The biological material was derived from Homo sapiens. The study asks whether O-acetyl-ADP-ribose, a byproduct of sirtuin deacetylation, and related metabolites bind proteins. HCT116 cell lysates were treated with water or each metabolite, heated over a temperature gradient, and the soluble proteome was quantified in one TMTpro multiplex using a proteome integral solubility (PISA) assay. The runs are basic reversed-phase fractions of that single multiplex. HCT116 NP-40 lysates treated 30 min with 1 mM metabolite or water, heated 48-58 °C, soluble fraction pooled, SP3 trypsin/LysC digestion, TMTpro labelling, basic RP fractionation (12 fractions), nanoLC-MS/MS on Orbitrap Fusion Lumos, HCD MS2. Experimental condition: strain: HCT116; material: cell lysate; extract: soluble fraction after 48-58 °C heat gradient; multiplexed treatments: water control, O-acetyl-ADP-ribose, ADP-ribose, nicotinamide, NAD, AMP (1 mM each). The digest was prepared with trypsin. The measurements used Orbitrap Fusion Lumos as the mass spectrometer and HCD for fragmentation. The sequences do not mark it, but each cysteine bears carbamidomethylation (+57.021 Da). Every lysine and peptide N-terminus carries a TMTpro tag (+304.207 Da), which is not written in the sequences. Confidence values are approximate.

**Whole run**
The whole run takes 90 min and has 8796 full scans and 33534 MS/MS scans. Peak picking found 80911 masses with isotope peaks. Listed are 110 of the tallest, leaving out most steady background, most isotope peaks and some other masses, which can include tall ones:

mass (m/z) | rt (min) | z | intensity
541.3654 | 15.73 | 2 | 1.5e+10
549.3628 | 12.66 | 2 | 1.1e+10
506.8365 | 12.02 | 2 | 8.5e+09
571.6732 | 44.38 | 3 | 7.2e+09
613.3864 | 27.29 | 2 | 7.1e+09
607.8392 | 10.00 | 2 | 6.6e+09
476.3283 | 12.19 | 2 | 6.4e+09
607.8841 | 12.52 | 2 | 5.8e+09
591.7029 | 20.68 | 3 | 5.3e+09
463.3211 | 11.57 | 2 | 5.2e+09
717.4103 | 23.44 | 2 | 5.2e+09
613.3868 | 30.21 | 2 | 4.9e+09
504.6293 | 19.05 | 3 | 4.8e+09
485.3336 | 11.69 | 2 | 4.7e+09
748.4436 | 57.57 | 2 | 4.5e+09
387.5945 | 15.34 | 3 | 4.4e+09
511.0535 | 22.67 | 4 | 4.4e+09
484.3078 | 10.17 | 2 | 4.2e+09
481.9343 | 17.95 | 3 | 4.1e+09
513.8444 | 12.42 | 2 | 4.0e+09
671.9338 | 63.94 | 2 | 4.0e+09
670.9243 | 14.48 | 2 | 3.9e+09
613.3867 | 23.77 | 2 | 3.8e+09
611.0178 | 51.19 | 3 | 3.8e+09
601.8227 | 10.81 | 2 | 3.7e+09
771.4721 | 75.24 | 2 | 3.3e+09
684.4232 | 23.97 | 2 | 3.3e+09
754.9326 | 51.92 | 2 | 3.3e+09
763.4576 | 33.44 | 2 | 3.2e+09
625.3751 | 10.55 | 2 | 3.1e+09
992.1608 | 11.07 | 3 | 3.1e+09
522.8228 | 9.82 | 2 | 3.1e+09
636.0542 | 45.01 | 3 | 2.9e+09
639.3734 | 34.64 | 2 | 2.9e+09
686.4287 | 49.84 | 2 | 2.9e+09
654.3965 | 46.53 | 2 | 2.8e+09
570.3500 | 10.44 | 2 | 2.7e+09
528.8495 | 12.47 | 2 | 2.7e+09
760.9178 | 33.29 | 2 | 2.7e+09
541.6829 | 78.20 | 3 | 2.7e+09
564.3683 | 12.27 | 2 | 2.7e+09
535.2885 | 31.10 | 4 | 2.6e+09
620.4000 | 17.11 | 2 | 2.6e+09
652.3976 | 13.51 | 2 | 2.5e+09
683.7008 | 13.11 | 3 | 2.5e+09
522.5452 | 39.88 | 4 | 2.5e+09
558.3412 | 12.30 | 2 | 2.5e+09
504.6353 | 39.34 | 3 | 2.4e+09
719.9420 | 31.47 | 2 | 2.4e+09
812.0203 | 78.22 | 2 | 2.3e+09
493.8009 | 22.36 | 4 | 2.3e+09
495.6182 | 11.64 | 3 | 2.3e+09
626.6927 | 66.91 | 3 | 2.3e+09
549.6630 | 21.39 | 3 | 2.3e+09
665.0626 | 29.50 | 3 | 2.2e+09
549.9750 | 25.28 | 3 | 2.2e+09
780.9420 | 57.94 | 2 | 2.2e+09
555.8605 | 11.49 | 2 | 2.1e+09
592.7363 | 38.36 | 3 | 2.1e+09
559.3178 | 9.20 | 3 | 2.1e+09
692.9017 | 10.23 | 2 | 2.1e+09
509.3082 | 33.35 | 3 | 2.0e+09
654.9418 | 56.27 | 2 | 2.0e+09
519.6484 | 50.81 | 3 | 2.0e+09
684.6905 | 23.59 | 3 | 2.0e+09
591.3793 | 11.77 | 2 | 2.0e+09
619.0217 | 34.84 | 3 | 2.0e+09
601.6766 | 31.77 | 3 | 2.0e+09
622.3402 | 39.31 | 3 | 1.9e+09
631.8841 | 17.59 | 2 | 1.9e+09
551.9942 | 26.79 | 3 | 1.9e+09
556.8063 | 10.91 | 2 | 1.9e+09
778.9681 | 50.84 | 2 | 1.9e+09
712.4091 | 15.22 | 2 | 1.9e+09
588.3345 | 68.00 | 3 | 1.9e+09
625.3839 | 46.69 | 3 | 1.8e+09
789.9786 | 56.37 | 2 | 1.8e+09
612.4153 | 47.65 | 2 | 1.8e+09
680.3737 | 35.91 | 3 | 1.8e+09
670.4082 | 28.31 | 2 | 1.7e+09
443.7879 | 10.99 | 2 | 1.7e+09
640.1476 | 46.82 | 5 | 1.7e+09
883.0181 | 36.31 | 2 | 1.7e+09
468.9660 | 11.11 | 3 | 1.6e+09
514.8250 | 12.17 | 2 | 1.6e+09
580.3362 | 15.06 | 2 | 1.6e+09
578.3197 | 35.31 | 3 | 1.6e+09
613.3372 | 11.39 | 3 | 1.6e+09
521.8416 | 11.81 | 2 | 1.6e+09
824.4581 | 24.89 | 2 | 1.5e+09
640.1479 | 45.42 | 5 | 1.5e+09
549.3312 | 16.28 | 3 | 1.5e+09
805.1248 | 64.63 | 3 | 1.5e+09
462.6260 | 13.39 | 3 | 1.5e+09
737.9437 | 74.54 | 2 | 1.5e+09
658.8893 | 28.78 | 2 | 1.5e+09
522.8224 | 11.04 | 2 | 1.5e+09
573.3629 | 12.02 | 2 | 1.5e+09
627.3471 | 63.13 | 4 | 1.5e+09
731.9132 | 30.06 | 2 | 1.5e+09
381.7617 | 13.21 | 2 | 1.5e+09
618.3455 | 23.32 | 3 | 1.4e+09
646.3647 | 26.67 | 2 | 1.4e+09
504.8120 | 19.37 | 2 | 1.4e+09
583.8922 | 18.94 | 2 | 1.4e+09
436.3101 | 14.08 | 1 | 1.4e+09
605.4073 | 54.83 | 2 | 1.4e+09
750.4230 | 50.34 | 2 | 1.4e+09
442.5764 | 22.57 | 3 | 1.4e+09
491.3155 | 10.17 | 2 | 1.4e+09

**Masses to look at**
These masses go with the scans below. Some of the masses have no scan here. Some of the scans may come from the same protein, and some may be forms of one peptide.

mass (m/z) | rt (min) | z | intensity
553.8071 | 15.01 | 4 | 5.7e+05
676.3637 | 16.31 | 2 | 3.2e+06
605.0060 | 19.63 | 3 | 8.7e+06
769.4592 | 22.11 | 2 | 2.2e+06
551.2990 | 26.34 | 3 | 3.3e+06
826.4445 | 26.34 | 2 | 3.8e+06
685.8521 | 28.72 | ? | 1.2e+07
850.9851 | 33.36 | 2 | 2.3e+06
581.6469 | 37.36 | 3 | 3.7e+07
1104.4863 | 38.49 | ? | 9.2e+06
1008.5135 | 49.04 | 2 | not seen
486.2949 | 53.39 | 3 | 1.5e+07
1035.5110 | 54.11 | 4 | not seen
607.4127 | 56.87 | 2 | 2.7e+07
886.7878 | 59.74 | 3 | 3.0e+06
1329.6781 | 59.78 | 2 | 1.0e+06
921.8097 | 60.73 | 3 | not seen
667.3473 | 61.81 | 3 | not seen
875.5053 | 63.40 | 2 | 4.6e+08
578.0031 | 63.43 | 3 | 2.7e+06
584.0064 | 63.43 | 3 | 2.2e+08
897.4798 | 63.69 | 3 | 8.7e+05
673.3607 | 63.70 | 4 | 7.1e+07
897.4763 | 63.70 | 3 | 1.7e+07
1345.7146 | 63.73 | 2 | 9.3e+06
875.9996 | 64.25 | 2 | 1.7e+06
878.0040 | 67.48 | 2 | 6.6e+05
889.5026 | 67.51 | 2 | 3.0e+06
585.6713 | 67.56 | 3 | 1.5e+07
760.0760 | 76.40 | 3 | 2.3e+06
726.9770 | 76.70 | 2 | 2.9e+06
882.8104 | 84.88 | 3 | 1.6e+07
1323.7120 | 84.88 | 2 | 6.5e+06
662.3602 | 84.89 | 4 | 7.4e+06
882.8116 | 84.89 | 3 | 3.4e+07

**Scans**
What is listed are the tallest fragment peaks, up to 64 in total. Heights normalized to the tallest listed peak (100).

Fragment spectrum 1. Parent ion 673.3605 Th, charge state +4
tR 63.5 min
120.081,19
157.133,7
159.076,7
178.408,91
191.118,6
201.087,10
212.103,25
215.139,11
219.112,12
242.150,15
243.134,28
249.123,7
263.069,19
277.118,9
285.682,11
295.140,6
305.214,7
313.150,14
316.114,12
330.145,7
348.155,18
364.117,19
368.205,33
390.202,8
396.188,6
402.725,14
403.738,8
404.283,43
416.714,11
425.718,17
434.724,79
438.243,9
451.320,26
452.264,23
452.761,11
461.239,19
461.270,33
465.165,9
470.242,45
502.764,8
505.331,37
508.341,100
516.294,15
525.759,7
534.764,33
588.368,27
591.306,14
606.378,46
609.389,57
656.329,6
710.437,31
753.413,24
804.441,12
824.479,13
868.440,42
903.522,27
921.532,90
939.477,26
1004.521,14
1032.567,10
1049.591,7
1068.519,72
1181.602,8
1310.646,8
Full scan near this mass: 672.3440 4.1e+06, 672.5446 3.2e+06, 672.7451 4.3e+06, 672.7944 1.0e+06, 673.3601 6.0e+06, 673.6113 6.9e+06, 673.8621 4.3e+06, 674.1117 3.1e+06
Ions assigned: 451.320 [y1], 508.341 [y2], 609.389 [y3], 710.437 [y4], 824.479 [y5], 921.532 [y6], 461.270 [y6^2], 1049.591 [y7], 404.283 [b1], 505.331 [b2], 606.378 [b3], 753.413 [b4], 868.440 [b5], 939.477 [b6], 1068.519 [b7], 1181.602 [b8], 1310.646 [b9], 403.738 [y5-18^2], 903.522 [y6-18], 452.264 [y6-18^2], 452.761 [y6-17^2], 1032.567 [y7-17], 516.294 [y7-18^2], 588.368 [b3-18], 804.441 [b5-64], 1004.521 [b7-64], 159.076 [internal TG], 191.118 [internal FA-28], 201.087 [internal AE], 212.103 [internal PN], 215.139 [internal EL-28], 219.112 [internal FA], 242.150 [internal IQ], 243.134 [internal EL], 249.123 [internal EF-28], 263.069 [internal M(ox)D], 277.118 [internal EF], 295.140 [internal PNT-18], 313.150 [internal PNT], 316.114 [internal DAE], 330.145 [internal EFA-18], 348.155 [internal EFA], 364.117 [internal TM(ox)D], 390.202 [internal LEF], 461.239 [internal LEFA], 465.165 [internal TTM(ox)D], 120.081 [immonium F], 305.214 [cleaved tag]
Interpretation: VTTM(ox)DAELEFAIQPNTTGK (99%)
From: Ezrin (EZR, P15311) (or a close relative)

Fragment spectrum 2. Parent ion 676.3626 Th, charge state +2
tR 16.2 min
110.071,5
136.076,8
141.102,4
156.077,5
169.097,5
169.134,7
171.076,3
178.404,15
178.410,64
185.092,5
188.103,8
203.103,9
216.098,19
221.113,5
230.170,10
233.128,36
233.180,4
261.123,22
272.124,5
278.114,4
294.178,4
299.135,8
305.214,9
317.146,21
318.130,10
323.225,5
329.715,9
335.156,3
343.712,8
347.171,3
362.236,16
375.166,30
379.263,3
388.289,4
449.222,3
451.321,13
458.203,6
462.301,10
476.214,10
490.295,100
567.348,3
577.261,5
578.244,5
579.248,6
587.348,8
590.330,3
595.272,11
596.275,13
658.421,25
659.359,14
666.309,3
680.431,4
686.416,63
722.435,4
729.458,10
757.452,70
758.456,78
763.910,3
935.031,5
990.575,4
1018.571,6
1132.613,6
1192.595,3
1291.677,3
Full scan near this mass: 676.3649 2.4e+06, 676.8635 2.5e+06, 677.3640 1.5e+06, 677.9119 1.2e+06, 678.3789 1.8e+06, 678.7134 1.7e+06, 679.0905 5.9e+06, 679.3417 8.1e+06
Ions assigned: 221.113 [y2], 335.156 [y3], 595.272 [y5], 666.309 [y6], 362.236 [b1], 490.295 [b2], 587.348 [b3], 686.416 [b4], 757.452 [b5], 203.103 [y2-18], 317.146 [y3-18], 318.130 [y3-17], 577.261 [y5-18], 578.244 [y5-17], 462.301 [a2], 658.421 [a4], 729.458 [a5], 375.166 [internal PYN], 476.214 [internal PYNT], 136.076 [immonium Y], 305.214 [cleaved tag]
Interpretation: GQPVAPYNTT (99%)
From: Protein HEXIM1 (HEXIM1, O94992) (or a close relative)

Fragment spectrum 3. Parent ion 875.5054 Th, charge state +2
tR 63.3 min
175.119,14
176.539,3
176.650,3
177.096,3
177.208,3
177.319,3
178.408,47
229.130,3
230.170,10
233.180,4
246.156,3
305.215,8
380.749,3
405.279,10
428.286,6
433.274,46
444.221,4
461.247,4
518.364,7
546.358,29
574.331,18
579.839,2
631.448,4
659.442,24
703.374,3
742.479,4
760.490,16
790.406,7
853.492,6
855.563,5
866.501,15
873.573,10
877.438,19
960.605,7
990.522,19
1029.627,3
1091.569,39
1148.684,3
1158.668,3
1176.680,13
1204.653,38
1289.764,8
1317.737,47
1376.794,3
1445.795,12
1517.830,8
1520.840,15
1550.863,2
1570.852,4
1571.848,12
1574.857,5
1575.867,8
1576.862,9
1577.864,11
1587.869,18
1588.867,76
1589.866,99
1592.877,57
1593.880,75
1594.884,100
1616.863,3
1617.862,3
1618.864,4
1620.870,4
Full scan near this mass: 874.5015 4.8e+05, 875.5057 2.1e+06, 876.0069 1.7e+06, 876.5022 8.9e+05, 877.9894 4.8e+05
Ions assigned: 175.119 [y1], 246.156 [y2], 461.247 [y4], 574.331 [y5], 703.374 [y6], 790.406 [y7], 877.438 [y8], 990.522 [y9], 1091.569 [y10], 1204.653 [y11], 1317.737 [y12], 433.274 [b1], 546.358 [b2], 659.442 [b3], 760.490 [b4], 873.573 [b5], 960.605 [b6], 1176.680 [b8], 1289.764 [b9], 1376.794 [b10], 229.130 [y2-17], 444.221 [y4-17], 742.479 [b4-18], 855.563 [b5-18], 1029.627 [b7-18], 1158.668 [b8-18], 405.279 [a1], 518.364 [a2], 631.448 [a3], 1148.684 [a8], 866.501 [precursor-18^2], 305.215 [cleaved tag]
Interpretation: QLLTLSSELSQAR (99%)
From: Ezrin (EZR, P15311)

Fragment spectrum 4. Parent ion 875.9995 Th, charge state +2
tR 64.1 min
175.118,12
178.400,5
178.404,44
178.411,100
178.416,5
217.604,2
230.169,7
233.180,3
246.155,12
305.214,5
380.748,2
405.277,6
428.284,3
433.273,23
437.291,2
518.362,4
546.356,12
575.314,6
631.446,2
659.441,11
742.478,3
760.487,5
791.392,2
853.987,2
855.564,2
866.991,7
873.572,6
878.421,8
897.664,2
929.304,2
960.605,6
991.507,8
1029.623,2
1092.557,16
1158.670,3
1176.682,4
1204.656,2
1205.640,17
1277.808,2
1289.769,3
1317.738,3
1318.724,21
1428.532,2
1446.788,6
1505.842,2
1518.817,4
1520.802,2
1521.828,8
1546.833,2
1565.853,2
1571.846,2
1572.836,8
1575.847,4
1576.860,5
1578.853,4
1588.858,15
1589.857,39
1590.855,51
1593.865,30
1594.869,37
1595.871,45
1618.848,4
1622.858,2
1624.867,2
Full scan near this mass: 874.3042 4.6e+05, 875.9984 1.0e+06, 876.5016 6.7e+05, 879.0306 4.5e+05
Against scan 3, the neutral mass is about 0.99 Da heavier. The peaks in common include that scan's b3, b4, b5, b6, b8, b9, y1 and y2. Moved by the same mass: scan 3's y5 to 575.314, y7 to 791.392, y8 to 878.421, y9 to 991.507, y10 to 1092.557.
Ions assigned: 175.118 [y1], 246.155 [y2], 575.314 [y5], 791.392 [y7], 878.421 [y8], 991.507 [y9], 1092.557 [y10], 1205.640 [y11], 1318.724 [y12], 433.273 [b1], 546.356 [b2], 659.441 [b3], 760.487 [b4], 873.572 [b5], 960.605 [b6], 1176.682 [b8], 1289.769 [b9], 1505.842 [b11], 1576.860 [b12], 742.478 [b4-18], 855.564 [b5-18], 1029.623 [b7-18], 1158.670 [b8-18], 405.277 [a1], 518.362 [a2], 631.446 [a3], 866.991 [precursor-18^2], 305.214 [cleaved tag]
Interpretation: QLLTLSSELSQ(deam)AR (98%)
From: Ezrin (EZR, P15311)

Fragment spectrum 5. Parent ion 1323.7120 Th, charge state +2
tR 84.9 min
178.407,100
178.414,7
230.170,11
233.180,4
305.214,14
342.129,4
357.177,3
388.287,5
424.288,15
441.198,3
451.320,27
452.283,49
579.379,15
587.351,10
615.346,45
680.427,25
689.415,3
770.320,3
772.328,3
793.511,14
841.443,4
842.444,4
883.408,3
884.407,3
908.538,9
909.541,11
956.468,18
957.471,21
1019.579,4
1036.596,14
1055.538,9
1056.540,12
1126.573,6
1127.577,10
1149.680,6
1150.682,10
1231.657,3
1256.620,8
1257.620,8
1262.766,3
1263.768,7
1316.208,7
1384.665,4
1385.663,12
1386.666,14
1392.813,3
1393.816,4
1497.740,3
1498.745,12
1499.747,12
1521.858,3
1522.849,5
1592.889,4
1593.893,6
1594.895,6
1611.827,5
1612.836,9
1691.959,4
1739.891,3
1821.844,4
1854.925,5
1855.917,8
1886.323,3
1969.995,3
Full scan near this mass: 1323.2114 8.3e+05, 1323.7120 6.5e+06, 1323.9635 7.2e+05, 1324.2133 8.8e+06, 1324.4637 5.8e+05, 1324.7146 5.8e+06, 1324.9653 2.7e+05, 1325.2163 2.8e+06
Ions assigned: 451.320 [y1], 579.379 [y2], 680.427 [y3], 793.511 [y4], 908.538 [y5], 1036.596 [y6], 1149.680 [y7], 1262.766 [y8], 452.283 [b1], 615.346 [b2], 841.443 [b4], 956.468 [b5], 1055.538 [b6], 1126.573 [b7], 1384.665 [b9], 1497.740 [b10], 1019.579 [y6-17], 424.288 [a1], 587.351 [a2], 342.129 [internal PED], 357.177 [internal IQD], 441.198 [internal PEDV], 305.214 [cleaved tag], 842.444 [b4 iso1], 957.471 [b5 iso1], 1056.540 [b6 iso1]
Interpretation: FYPEDVAEELIQDITQK (99%)
From: Ezrin (EZR, P15311)

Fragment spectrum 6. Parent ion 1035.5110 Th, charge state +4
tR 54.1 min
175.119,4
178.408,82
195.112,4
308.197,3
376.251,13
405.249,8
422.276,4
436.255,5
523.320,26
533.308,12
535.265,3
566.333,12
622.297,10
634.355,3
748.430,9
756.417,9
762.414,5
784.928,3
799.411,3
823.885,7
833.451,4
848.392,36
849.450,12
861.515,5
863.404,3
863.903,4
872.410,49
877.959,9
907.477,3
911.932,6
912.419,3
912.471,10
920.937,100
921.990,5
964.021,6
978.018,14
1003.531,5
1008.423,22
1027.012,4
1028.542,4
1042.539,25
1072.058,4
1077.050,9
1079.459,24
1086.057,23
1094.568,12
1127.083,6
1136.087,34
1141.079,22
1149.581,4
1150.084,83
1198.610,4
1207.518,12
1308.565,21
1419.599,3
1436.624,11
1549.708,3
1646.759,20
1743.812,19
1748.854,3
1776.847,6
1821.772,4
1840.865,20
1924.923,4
Ions assigned: 175.119 [y1], 535.265 [y4], 622.297 [y5], 848.392 [y7], 1008.423 [y8], 1079.459 [y9], 1207.518 [y10], 1308.565 [y11], 1436.624 [y12], 1549.708 [y13], 1646.759 [y14], 823.885 [y14^2], 1743.812 [y15], 872.410 [y15^2], 1840.865 [y16], 920.937 [y16^2], 376.251 [b1], 523.320 [b2], 748.430 [b4], 861.515 [b5], 566.333 [b8^2], 756.417 [b12^2], 784.928 [b13^2], 849.450 [b14^2], 877.959 [b15^2], 978.018 [b17^2], 1042.539 [b18^2], 1086.057 [b19^2], 1150.084 [b20^2], 1198.610 [b21^2], 1419.599 [y12-17], 863.404 [y15-18^2], 863.903 [y15-17^2], 911.932 [y16-18^2], 912.419 [y16-17^2], 912.471 [b16-18^2], 1077.050 [b19-18^2], 1141.079 [b20-18^2], 195.112 [internal PP], 308.197 [internal PPL], 405.249 [internal PPPL], 436.255 [internal PPLQ], 533.308 [internal PPPLQ], 634.355 [internal PPPLQT]
Interpretation: AFPQLGGRPGPEGEGSLESQPPPLQTQACPESSCLR (99%)
From: Protein HEXIM1 (HEXIM1, O94992)

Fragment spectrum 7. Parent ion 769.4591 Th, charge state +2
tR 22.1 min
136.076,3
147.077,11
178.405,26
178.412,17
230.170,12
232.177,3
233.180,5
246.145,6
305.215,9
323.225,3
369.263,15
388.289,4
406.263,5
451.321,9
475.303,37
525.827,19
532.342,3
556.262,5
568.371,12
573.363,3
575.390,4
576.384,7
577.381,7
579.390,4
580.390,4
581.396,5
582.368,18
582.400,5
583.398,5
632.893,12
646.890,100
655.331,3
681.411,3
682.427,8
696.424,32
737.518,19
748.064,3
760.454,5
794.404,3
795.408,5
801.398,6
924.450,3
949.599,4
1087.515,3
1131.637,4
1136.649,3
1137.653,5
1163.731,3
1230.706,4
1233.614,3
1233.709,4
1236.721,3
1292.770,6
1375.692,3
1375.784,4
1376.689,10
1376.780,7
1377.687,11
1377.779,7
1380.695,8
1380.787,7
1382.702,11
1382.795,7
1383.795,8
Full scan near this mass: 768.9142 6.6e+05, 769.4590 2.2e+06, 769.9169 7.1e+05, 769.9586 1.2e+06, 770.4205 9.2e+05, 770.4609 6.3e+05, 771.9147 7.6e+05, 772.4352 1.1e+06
Ions assigned: 147.077 [y1], 246.145 [y2], 801.398 [y7], 737.518 [b1], 949.599 [b3], 525.827 [b4^2], 1163.731 [b5], 582.368 [b5^2], 1292.770 [b6], 646.890 [b6^2], 696.424 [b7^2], 573.363 [b5-18^2], 760.454 [precursor-18^2], 556.262 [internal PDTIE], 655.331 [internal PDTIEV], 305.215 [cleaved tag]
Interpretation: KPDTIEVQ (99%)
From: Ezrin (EZR, P15311) (or a close relative)

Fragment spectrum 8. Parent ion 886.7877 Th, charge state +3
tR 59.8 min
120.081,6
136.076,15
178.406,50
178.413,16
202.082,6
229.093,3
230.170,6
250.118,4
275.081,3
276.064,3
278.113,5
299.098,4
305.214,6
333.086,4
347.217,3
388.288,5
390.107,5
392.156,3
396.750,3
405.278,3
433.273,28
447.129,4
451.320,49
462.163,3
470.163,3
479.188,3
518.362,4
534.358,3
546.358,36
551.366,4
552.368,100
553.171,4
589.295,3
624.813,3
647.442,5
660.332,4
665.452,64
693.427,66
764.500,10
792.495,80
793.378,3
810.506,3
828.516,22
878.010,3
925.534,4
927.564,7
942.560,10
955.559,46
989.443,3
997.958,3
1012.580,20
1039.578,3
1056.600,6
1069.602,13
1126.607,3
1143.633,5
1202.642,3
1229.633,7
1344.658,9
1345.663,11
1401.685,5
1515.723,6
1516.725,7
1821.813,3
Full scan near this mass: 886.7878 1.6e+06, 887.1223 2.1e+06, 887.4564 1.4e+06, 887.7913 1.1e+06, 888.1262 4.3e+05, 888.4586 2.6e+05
Ions assigned: 451.320 [y1], 552.368 [y2], 665.452 [y3], 828.516 [y4], 942.560 [y5], 1056.600 [y6], 1143.633 [y7], 433.273 [b1], 546.358 [b2], 693.427 [b3], 792.495 [b4], 955.559 [b5], 1012.580 [b6], 1069.602 [b7], 1229.633 [b8], 1344.658 [b9], 1401.685 [b10], 1515.723 [b11], 534.358 [y2-18], 647.442 [y3-18], 810.506 [y4-18], 925.534 [y5-17], 1039.578 [y6-17], 1126.607 [y7-17], 405.278 [a1], 518.362 [a2], 764.500 [a4], 927.564 [a5], 202.082 [internal NS], 229.093 [internal NN], 250.118 [internal NY-28], 275.081 [internal GGC], 276.064 [internal CD], 278.113 [internal NY], 333.086 [internal GCD], 390.107 [internal GGCD], 392.156 [internal NNY], 447.129 [internal CDGN], 479.188 [internal SNNY], 120.081 [immonium F], 136.076 [immonium Y], 305.214 [cleaved tag], 1345.663 [b9 iso1], 1516.725 [b11 iso1]
Interpretation: QLFVYGGCDGNSNNYLTK (99%)
From: Kunitz-type protease inhibitor 2 (SPINT2, O43291)

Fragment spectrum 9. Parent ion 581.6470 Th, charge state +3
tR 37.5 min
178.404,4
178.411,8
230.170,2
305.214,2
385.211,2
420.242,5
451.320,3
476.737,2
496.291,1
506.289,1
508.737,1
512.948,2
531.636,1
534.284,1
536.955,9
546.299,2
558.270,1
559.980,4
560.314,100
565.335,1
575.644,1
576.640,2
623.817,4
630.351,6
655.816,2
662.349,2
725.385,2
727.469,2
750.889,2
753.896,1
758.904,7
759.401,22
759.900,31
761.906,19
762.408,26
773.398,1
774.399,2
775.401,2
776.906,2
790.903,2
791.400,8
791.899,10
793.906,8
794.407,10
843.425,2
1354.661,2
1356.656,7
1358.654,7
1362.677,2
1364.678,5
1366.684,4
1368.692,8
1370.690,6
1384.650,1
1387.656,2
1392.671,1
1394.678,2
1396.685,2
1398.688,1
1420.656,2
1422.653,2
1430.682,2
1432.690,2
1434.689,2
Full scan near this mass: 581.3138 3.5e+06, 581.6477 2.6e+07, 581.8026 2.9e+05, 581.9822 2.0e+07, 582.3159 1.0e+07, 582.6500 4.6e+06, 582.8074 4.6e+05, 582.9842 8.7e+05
Ions assigned: 451.320 [y1], 727.469 [y3], 496.291 [y5^2], 662.349 [y8^2], 420.242 [b1], 534.284 [b2], 630.351 [y8-64^2], 506.289 [a2], 560.314 [precursor-64^3], 575.644 [precursor-18^3], 305.214 [cleaved tag]
Interpretation: DNAM(ox)LEYLK + a sodium ion in place of a proton (+21.982 Da) (site open) (35%)
From: Ezrin (EZR, P15311), if the peptide is right

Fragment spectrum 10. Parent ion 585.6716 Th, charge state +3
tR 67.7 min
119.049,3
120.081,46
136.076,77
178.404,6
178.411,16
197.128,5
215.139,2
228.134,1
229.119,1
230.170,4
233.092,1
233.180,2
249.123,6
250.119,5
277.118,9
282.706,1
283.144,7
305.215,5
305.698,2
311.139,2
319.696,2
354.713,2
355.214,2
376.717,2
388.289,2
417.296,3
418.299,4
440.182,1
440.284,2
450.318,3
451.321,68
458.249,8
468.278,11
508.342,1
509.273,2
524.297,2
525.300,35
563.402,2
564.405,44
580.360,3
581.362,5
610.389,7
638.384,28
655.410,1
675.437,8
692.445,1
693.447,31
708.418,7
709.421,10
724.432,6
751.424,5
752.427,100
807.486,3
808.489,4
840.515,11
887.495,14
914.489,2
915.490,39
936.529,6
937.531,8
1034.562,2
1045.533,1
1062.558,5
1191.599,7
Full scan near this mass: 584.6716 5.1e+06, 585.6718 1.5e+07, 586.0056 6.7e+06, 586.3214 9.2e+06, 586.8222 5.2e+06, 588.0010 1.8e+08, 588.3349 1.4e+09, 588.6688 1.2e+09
Ions assigned: 451.321 [y1], 564.405 [y2], 282.706 [y2^2], 693.447 [y3], 840.515 [y4], 468.278 [b1], 525.300 [b2], 638.384 [b3], 752.427 [b4], 915.490 [b5], 1062.558 [b6], 1191.599 [b7], 675.437 [y3-18], 1045.533 [b6-17], 440.284 [a1], 610.389 [a3], 724.432 [a4], 887.495 [a5], 1034.562 [a6], 228.134 [internal IN], 249.123 [internal FE-28], 277.118 [internal FE], 283.144 [internal YF-28], 311.139 [internal YF], 440.182 [internal YFE], 120.081 [immonium F], 136.076 [immonium Y], 305.215 [cleaved tag]
Interpretation: YGINYFEIK (99%)
From: Ezrin (EZR, P15311)

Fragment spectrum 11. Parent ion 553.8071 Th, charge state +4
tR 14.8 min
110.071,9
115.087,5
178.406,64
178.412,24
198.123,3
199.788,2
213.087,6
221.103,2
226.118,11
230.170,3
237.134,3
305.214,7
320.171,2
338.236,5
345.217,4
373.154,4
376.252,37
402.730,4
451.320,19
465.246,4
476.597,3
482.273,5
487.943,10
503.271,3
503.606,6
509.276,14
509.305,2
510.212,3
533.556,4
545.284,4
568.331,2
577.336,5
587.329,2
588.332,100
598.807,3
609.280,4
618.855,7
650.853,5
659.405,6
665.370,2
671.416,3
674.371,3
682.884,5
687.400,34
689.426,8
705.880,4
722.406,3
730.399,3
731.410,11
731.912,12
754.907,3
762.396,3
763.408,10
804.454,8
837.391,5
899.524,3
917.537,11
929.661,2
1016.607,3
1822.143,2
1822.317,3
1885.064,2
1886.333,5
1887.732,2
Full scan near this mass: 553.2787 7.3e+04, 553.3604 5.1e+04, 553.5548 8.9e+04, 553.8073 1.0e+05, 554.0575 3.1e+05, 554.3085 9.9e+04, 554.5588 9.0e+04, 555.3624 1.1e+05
Ions assigned: 451.320 [y1], 689.426 [y3], 345.217 [y3^2], 804.454 [y4], 402.730 [y4^2], 917.537 [y5], 1016.607 [y6], 577.336 [y7^2], 650.853 [y8^2], 763.408 [y10^2], 509.276 [y10^3], 376.252 [b1], 588.332 [b3], 687.400 [b4], 598.807 [b8^2], 762.396 [b11^2], 671.416 [y3-18], 899.524 [y5-18], 568.331 [y7-18^2], 618.855 [y8-64^2], 705.880 [y9-18^2], 731.410 [y10-64^2], 659.405 [a4], 198.123 [internal PQ-28], 213.087 [internal PD], 226.118 [internal PQ], 237.134 [internal HV], 373.154 [internal PQM(ox)], 465.246 [internal HVID], 510.212 [internal PQM(ox)H], 609.280 [internal PQM(ox)HV], 110.071 [immonium H], 305.214 [cleaved tag], 731.912 [y10-64^2 iso1]
Interpretation: APDVPQM(ox)HVIDHTK (99%)
From: Glutamine amidotransferase-like class 1 domain-containing protein 3, mitochondrial (GATD3, P0DPI2)

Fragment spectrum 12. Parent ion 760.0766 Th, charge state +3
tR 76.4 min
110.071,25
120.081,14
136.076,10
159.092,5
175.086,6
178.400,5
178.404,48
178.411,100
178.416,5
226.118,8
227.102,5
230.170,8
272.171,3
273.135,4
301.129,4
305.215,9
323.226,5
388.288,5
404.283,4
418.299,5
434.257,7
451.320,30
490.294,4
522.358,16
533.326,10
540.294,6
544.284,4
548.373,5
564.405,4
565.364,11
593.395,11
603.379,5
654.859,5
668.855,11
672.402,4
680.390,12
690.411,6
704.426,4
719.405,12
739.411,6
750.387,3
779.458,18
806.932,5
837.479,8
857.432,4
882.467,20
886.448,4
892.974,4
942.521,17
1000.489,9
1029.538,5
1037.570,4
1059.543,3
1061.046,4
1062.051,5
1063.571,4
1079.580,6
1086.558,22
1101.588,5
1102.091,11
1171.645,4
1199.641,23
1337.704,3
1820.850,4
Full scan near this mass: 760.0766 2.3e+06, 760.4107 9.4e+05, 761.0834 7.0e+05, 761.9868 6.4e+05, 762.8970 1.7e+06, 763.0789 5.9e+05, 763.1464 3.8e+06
Ions assigned: 451.320 [y1], 565.364 [y2], 680.390 [y3], 779.458 [y4], 942.521 [y5], 1079.580 [y6], 540.294 [y6^2], 434.257 [b1], 533.326 [b2], 719.405 [b3], 882.467 [b4], 1029.538 [b5], 1086.558 [b6], 1199.641 [b7], 668.855 [b8^2], 750.387 [b9^2], 857.432 [b11^2], 1171.645 [a7], 273.135 [internal HY-28], 301.129 [internal HY], 110.071 [immonium H], 120.081 [immonium F], 136.076 [immonium Y], 159.092 [immonium W], 305.215 [cleaved tag]
Interpretation: EVWYFGLHYVDNK (99%)
From: Ezrin (EZR, P15311)

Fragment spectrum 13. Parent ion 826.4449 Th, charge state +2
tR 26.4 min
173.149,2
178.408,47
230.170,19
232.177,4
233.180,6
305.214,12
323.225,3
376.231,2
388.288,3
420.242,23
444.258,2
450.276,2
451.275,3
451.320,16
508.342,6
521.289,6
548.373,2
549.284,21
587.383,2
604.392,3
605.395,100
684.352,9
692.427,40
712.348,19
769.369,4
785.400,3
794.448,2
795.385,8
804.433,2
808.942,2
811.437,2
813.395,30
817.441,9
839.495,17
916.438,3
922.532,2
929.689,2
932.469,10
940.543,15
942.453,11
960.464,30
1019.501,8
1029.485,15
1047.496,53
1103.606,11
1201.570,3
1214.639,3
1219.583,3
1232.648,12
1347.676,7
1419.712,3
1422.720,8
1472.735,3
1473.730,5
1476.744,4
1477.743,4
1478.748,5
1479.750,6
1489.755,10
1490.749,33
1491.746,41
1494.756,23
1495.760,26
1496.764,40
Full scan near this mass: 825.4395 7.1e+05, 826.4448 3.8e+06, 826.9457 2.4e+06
Ions assigned: 451.320 [y1], 508.342 [y2], 605.395 [y3], 692.427 [y4], 839.495 [y5], 940.543 [y6], 1103.606 [y7], 1232.648 [y8], 420.242 [b1], 549.284 [b2], 712.348 [b3], 813.395 [b4], 960.464 [b5], 1047.496 [b6], 1201.570 [b8], 587.383 [y3-18], 922.532 [y6-18], 1214.639 [y8-18], 795.385 [b4-18], 942.453 [b5-18], 1029.485 [b6-18], 521.289 [a2], 684.352 [a3], 785.400 [a4], 932.469 [a5], 1019.501 [a6], 817.441 [precursor-18^2], 305.214 [cleaved tag]
Interpretation: DEYTFSPGK (99%)
From: DNA topoisomerase 2-beta (TOP2B, Q02880)

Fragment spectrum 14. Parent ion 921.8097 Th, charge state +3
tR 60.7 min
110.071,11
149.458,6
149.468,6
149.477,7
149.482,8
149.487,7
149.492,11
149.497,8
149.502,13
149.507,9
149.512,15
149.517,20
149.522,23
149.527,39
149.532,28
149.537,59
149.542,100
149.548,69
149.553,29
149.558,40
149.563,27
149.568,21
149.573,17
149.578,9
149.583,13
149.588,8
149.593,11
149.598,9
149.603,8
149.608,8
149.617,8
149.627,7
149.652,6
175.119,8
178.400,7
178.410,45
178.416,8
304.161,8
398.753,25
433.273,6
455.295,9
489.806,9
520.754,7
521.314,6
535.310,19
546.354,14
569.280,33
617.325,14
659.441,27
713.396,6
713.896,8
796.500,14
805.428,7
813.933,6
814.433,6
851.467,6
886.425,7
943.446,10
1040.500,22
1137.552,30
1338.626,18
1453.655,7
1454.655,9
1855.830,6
Ions assigned: 175.119 [y1], 304.161 [y2], 617.325 [y5], 886.425 [y8], 943.446 [y9], 1040.500 [y10], 520.754 [y10^2], 1137.552 [y11], 569.280 [y11^2], 1338.626 [y14], 1453.655 [y15], 433.273 [b1], 546.354 [b2], 659.441 [b3], 796.500 [b4], 398.753 [b4^2], 455.295 [b5^2], 535.310 [b6^2], 713.396 [b9^2], 813.933 [b12^2], 110.071 [immonium H], 713.896 [b9^2 iso1], 814.433 [b12^2 iso1], 1454.655 [y15 iso1]
Interpretation: QLLHLCLQDGGSPPGPGDLAEER (99%)
From: Signal-induced proliferation-associated protein 1 (SIPA1, Q96FS4)

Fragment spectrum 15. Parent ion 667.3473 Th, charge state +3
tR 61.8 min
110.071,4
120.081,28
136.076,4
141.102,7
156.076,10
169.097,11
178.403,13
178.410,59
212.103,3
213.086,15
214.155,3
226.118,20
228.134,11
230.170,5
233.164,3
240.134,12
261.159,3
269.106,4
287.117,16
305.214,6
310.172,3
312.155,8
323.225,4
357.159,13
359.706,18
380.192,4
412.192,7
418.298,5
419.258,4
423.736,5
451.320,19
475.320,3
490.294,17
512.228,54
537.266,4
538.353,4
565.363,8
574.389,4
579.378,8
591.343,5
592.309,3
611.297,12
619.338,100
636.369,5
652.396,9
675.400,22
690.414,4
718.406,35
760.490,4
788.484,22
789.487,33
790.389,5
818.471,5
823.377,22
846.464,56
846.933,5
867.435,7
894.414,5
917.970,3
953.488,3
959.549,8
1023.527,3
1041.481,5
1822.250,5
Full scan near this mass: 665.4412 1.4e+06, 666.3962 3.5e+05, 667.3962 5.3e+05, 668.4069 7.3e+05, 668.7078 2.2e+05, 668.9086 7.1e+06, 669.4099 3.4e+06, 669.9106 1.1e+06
Ions assigned: 156.076 [y1], 287.117 [y2], 512.228 [y4], 611.297 [y5], 823.377 [y7], 412.192 [y7^2], 894.414 [y8], 1041.481 [y9], 419.258 [b2], 490.294 [b3], 619.338 [b4], 718.406 [b5], 846.464 [b6], 959.549 [b7], 269.106 [y2-18], 591.343 [a4], 690.414 [a5], 818.471 [a6], 141.102 [internal AP-28], 169.097 [internal AP], 213.086 [internal PD], 226.118 [internal PQ], 228.134 [internal VQ], 233.164 [internal IF-28], 261.159 [internal IF], 312.155 [internal PDV], 357.159 [internal PQM], 537.266 [internal PDVPQ], 110.071 [immonium H], 120.081 [immonium F], 305.214 [cleaved tag]
Interpretation: GGAEVQIFAPDVPQMH (99%)
From: Glutamine amidotransferase-like class 1 domain-containing protein 3, mitochondrial (GATD3, P0DPI2)

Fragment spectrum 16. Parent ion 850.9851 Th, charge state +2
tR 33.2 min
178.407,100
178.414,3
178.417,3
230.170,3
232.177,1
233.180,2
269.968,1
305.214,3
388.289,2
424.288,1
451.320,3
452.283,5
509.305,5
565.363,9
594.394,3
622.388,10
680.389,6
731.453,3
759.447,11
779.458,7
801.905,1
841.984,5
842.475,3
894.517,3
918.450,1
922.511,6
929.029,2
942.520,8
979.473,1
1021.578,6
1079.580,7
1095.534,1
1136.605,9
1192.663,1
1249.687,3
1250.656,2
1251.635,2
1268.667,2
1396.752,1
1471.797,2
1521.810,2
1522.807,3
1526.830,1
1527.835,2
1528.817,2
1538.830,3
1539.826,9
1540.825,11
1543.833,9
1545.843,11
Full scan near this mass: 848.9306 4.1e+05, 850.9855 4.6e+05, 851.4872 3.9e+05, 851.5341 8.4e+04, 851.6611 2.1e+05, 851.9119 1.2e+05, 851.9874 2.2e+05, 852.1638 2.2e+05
Compared with scan 12, this peptide measures about 577.25 Da lighter. The peaks in common include scan 12's y1, y2, y3, y4, y5 and y6. Moved by the same mass: that scan's b5 to 452.283 (b1 here), b6 to 509.305 (b2 here), b7 to 622.388 (b3 here).
Ions assigned: 451.320 [y1], 565.363 [y2], 680.389 [y3], 779.458 [y4], 942.520 [y5], 1079.580 [y6], 1192.663 [y7], 1249.687 [y8], 452.283 [b1], 509.305 [b2], 622.388 [b3], 759.447 [b4], 922.511 [b5], 1021.578 [b6], 1136.605 [b7], 1250.656 [b8], 424.288 [a1], 594.394 [a3], 731.453 [a4], 894.517 [a5], 841.984 [precursor-18^2], 842.475 [precursor-17^2], 305.214 [cleaved tag]
Interpretation: FGLHYVDNK (99%)
From: Ezrin (EZR, P15311)

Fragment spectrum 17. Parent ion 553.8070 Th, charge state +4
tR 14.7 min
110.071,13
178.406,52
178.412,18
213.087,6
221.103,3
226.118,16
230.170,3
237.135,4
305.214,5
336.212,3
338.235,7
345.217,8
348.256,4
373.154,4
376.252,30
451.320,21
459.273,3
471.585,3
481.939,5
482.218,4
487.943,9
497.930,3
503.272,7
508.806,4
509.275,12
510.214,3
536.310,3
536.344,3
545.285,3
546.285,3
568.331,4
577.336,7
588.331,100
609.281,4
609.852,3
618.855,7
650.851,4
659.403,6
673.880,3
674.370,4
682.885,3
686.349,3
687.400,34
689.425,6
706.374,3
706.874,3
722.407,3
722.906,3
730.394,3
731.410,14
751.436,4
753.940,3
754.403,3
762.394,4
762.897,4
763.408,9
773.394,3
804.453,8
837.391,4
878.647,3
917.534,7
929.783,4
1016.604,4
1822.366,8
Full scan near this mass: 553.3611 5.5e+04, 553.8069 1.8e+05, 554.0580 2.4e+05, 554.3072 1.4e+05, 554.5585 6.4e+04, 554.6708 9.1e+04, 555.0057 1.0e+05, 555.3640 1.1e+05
The same precursor as scan 11 and at about the same time. The peaks in common include scan 11's y3^2, y4, y5, y6, y7^2, y8^2, y10^2 and y10^3.
Ions assigned: 451.320 [y1], 689.425 [y3], 345.217 [y3^2], 804.453 [y4], 917.534 [y5], 459.273 [y5^2], 1016.604 [y6], 508.806 [y6^2], 577.336 [y7^2], 650.851 [y8^2], 763.408 [y10^2], 509.275 [y10^3], 376.252 [b1], 588.331 [b3], 687.400 [b4], 762.394 [b11^2], 336.212 [y3-18^2], 568.331 [y7-18^2], 618.855 [y8-64^2], 706.374 [y9-17^2], 731.410 [y10-64^2], 754.403 [y10-18^2], 348.256 [a1], 659.403 [a4], 213.087 [internal PD], 226.118 [internal PQ], 237.135 [internal HV], 373.154 [internal PQM(ox)], 510.214 [internal PQM(ox)H], 609.281 [internal PQM(ox)HV], 110.071 [immonium H], 305.214 [cleaved tag], 706.874 [y9-17^2 iso1], 762.897 [b11^2 iso1]
Interpretation: APDVPQM(ox)HVIDHTK (98%)
From: Glutamine amidotransferase-like class 1 domain-containing protein 3, mitochondrial (GATD3, P0DPI2)

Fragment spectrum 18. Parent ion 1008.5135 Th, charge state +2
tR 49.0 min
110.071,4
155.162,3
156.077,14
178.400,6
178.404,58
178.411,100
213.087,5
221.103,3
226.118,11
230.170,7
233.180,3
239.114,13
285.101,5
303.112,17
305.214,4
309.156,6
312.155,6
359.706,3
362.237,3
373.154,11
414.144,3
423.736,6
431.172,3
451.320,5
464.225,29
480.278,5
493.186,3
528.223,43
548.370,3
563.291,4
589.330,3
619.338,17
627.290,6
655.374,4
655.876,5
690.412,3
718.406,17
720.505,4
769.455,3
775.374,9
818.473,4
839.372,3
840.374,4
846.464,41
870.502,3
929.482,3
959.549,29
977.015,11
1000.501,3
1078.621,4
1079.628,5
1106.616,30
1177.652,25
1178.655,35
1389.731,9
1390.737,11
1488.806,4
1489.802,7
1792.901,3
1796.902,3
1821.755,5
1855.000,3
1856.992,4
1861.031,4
Against scan 15, this peptide measures about 15.99 Da heavier. Shared peaks include that scan's b4, b5, b6, b7 and y1. Moved by the same mass: scan 15's y2 to 303.112, y4 to 528.223, y5 to 627.290, y7 to 839.372.
Ions assigned: 156.077 [y1], 303.112 [y2], 431.172 [y3], 528.223 [y4], 627.290 [y5], 839.372 [y7], 362.237 [b1], 619.338 [b4], 718.406 [b5], 846.464 [b6], 959.549 [b7], 1106.616 [b8], 1177.652 [b9], 1389.731 [b11], 1488.806 [b12], 239.114 [y2-64], 285.101 [y2-18], 414.144 [y3-17], 464.225 [y4-64], 563.291 [y5-64], 775.374 [y7-64], 690.412 [a5], 818.473 [a6], 1078.621 [a8], 312.155 [internal PDV], 373.154 [internal PQM(ox)], 110.071 [immonium H], 305.214 [cleaved tag], 1079.628 [a8 iso1], 1178.655 [b9 iso1], 1390.737 [b11 iso1], 1489.802 [b12 iso1]
Interpretation: GGAEVQIFAPDVPQM(ox)H (99%)
From: Glutamine amidotransferase-like class 1 domain-containing protein 3, mitochondrial (GATD3, P0DPI2)

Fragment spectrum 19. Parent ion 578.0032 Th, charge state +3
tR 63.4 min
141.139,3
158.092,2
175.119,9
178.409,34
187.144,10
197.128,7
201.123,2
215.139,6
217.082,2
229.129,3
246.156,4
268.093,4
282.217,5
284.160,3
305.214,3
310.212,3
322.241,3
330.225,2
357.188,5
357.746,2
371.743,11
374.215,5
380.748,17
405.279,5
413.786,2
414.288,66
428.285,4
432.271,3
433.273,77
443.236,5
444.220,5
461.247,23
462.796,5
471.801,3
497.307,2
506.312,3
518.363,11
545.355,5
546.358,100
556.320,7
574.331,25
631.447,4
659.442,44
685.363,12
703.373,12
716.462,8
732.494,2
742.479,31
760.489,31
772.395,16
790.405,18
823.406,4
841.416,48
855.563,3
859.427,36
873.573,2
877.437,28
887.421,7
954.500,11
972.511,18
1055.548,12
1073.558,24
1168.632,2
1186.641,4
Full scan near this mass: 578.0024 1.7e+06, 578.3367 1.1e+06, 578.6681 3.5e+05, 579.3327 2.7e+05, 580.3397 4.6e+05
Against scan 3, this peptide measures about 18.01 Da lighter. Shared peaks include scan 3's b4, b5, y1, y2, y4, y5, y6 and y7. Moved by the same mass: that scan's y8 to 859.427, y9 to 972.511, y10 to 1073.558, y11 to 1186.641.
Ions assigned: 175.119 [y1], 246.156 [y2], 374.215 [y3], 461.247 [y4], 574.331 [y5], 703.373 [y6], 790.405 [y7], 859.427 [y8], 972.511 [y9], 1073.558 [y10], 1186.641 [y11], 433.273 [b1], 546.358 [b2], 659.442 [b3], 760.489 [b4], 873.573 [b5], 158.092 [y1-17], 229.129 [y2-17], 357.188 [y3-17], 443.236 [y4-18], 444.220 [y4-17], 556.320 [y5-18], 685.363 [y6-18], 772.395 [y7-18], 841.416 [y8-18], 954.500 [y9-18], 1055.548 [y10-18], 1168.632 [y11-18], 742.479 [b4-18], 855.563 [b5-18], 405.279 [a1], 518.363 [a2], 631.447 [a3], 732.494 [a4], 187.144 [internal LT-28], 197.128 [internal LT-18], 201.123 [internal LS], 215.139 [internal LT], 217.082 [internal SE], 284.160 [internal TLS(-h2o)], 305.214 [cleaved tag]
Interpretation: QLLTLS(-h2o)SELSQAR (85%)
From: Ezrin (EZR, P15311)

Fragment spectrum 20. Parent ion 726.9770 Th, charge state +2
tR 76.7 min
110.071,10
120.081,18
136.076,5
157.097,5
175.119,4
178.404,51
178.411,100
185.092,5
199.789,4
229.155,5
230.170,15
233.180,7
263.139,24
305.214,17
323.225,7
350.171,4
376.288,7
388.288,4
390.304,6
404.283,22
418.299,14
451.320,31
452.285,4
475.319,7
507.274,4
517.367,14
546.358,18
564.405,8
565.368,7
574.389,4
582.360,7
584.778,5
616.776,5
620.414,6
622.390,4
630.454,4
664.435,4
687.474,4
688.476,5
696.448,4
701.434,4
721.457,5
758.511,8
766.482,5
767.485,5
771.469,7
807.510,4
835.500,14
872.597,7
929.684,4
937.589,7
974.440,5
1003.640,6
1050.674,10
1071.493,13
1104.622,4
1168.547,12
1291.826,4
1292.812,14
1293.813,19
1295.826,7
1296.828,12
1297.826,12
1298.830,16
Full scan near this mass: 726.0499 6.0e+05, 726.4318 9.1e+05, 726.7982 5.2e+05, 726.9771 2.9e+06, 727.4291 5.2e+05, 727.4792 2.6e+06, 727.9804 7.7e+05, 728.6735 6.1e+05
Ions assigned: 451.320 [y1], 582.360 [y2], 766.482 [y4], 404.283 [b1], 517.367 [b2], 574.389 [b3], 687.474 [b4], 758.511 [b5], 376.288 [a1], 305.214 [cleaved tag]
Interpretation: VIGIAIMK (90%)
From: U6 snRNA (guanine-N(2))-methyltransferase THUMPD2 (THUMPD2, Q9BTF0)

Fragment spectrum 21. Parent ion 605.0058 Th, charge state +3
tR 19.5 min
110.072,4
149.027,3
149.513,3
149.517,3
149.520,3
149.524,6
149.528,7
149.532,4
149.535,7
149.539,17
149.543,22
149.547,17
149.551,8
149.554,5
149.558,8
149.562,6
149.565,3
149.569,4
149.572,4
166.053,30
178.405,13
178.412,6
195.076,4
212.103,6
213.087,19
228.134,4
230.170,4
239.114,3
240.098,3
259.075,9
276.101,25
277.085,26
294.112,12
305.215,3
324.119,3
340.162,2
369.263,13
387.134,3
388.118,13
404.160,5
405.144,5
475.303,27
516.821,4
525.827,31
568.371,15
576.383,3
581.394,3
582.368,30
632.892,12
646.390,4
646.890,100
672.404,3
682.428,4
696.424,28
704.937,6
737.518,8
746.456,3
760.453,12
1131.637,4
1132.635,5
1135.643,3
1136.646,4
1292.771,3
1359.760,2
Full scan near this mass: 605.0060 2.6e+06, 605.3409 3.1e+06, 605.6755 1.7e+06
Compared with scan 7, this peptide measures about 275.09 Da heavier. Shared peaks include scan 7's b1, b4^2, b5^2, b6, b6^2 and b7^2.
Ions assigned: 166.053 [y1], 294.112 [y2], 737.518 [b1], 369.263 [b1^2], 475.303 [b3^2], 525.827 [b4^2], 582.368 [b5^2], 1292.771 [b6], 646.890 [b6^2], 696.424 [b7^2], 760.453 [b8^2], 276.101 [y2-18], 277.085 [y2-17], 404.160 [y3-18], 405.144 [y3-17], 516.821 [b4-18^2], 213.087 [internal PD], 228.134 [internal VQ], 305.215 [cleaved tag]
Interpretation: KPDTIEVQQM(ox) (99%)
From: Ezrin (EZR, P15311) (or a close relative)

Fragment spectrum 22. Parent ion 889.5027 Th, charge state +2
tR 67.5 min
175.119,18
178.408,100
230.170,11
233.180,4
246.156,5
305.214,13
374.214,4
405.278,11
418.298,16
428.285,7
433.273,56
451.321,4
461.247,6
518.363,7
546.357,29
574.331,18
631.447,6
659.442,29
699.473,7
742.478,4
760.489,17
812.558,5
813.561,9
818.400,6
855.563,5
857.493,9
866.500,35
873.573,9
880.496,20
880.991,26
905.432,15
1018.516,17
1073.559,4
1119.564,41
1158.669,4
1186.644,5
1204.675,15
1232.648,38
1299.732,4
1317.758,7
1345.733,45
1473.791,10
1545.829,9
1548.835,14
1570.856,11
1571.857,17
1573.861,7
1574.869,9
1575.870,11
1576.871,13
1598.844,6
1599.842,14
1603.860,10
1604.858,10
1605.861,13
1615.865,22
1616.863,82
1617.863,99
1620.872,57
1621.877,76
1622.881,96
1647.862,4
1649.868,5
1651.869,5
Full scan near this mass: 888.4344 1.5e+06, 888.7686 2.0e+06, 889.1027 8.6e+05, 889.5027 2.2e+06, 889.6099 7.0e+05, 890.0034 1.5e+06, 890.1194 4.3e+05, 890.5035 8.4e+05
Compared with scan 3, this peptide measures about 27.99 Da heavier. Recurring here: scan 3's b2, b3, b4, b5, y1, y2, y4 and y5. Shifted by that mass: that scan's b8 to 1204.675, b9 to 1317.758, y7 to 818.400, y8 to 905.432, y9 to 1018.516.
Ions assigned: 175.119 [y1], 246.156 [y2], 374.214 [y3], 461.247 [y4], 574.331 [y5], 818.400 [y7], 905.432 [y8], 1018.516 [y9], 1119.564 [y10], 1232.648 [y11], 1345.733 [y12], 433.273 [b1], 546.357 [b2], 659.442 [b3], 760.489 [b4], 873.573 [b5], 1204.675 [b8], 1317.758 [b9], 742.478 [b4-18], 855.563 [b5-18], 405.278 [a1], 518.363 [a2], 631.447 [a3], 880.496 [precursor-18^2], 880.991 [precursor-17^2], 305.214 [cleaved tag]
Interpretation: QLLTLSS(fo)ELSQAR (80%); else QLLTLS(fo)SELSQAR (5%)
Localization is not certain.
From: Ezrin (EZR, P15311)

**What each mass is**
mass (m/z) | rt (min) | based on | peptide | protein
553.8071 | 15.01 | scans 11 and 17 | APDVPQM(ox)HVIDHTK | GATD3
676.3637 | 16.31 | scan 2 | GQPVAPYNTT | HEXIM1 (or a close relative)
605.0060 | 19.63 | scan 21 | KPDTIEVQQM(ox) | EZR (or a close relative)
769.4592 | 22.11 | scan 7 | KPDTIEVQ | EZR (or a close relative)
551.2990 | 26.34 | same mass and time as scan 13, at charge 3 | DEYTFSPGK | TOP2B
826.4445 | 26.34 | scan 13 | DEYTFSPGK | TOP2B
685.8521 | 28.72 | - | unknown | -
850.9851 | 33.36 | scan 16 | FGLHYVDNK | EZR
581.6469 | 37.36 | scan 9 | DNAM(ox)LEYLK with a sodium ion in place of a proton (+21.982 Da); the site is not settled (only a guess) | EZR, if the peptide is right
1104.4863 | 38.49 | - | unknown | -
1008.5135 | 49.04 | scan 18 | GGAEVQIFAPDVPQM(ox)H | GATD3
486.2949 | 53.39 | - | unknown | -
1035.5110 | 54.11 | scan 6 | AFPQLGGRPGPEGEGSLESQPPPLQTQACPESSCLR | HEXIM1
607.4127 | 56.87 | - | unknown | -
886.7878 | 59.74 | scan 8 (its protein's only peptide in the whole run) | QLFVYGGCDGNSNNYLTK | SPINT2 (rests on one peptide)
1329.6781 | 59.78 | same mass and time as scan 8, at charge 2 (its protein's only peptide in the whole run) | QLFVYGGCDGNSNNYLTK | SPINT2 (rests on one peptide)
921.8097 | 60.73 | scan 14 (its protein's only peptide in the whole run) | QLLHLCLQDGGSPPGPGDLAEER | SIPA1 (rests on one peptide)
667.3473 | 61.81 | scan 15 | GGAEVQIFAPDVPQMH | GATD3
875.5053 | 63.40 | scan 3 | QLLTLSSELSQAR | EZR
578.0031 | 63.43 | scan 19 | QLLTLS(-h2o)SELSQAR | EZR
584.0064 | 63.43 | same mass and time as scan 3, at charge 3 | QLLTLSSELSQAR | EZR
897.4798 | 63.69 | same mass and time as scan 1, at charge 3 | VTTM(ox)DAELEFAIQPNTTGK | EZR (or a close relative)
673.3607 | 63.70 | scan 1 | VTTM(ox)DAELEFAIQPNTTGK | EZR (or a close relative)
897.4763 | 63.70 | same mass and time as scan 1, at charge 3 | VTTM(ox)DAELEFAIQPNTTGK | EZR (or a close relative)
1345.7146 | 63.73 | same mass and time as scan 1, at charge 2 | VTTM(ox)DAELEFAIQPNTTGK | EZR (or a close relative)
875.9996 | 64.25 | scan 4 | QLLTLSSELSQ(deam)AR | EZR
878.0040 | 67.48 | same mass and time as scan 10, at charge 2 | YGINYFEIK | EZR
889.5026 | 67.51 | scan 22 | QLLTLSS(fo)ELSQAR (site uncertain) | EZR
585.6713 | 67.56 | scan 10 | YGINYFEIK | EZR
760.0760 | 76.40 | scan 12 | EVWYFGLHYVDNK | EZR
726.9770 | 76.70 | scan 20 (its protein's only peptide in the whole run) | VIGIAIMK | THUMPD2 (rests on one peptide)
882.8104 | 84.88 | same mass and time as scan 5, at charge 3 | FYPEDVAEELIQDITQK | EZR
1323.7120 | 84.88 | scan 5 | FYPEDVAEELIQDITQK | EZR
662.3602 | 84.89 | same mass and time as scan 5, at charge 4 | FYPEDVAEELIQDITQK | EZR
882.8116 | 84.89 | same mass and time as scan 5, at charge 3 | FYPEDVAEELIQDITQK | EZR

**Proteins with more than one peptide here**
- Scans 1, 3, 4, 5, 7, 10, 12, 16, 19, 21 and 22: 8 peptides of Ezrin (EZR, P15311). These scans cover residues 9-27, 41-53, 84-100, 201-209, 296-305 and 530-542 of its 586 residues. 3 of the peptides could also come from a close relative. Scan 9 may belong here too.
- Scans 2 and 6: 2 peptides of Protein HEXIM1 (HEXIM1, O94992). These scans cover residues 51-86 and 197-206 of its 359 residues. 1 of the peptides could also come from a close relative.
- Scans 11, 15, 17 and 18: 2 peptides of Glutamine amidotransferase-like class 1 domain-containing protein 3, mitochondrial (GATD3, P0DPI2). These scans cover residues 73-94 of its 268 residues.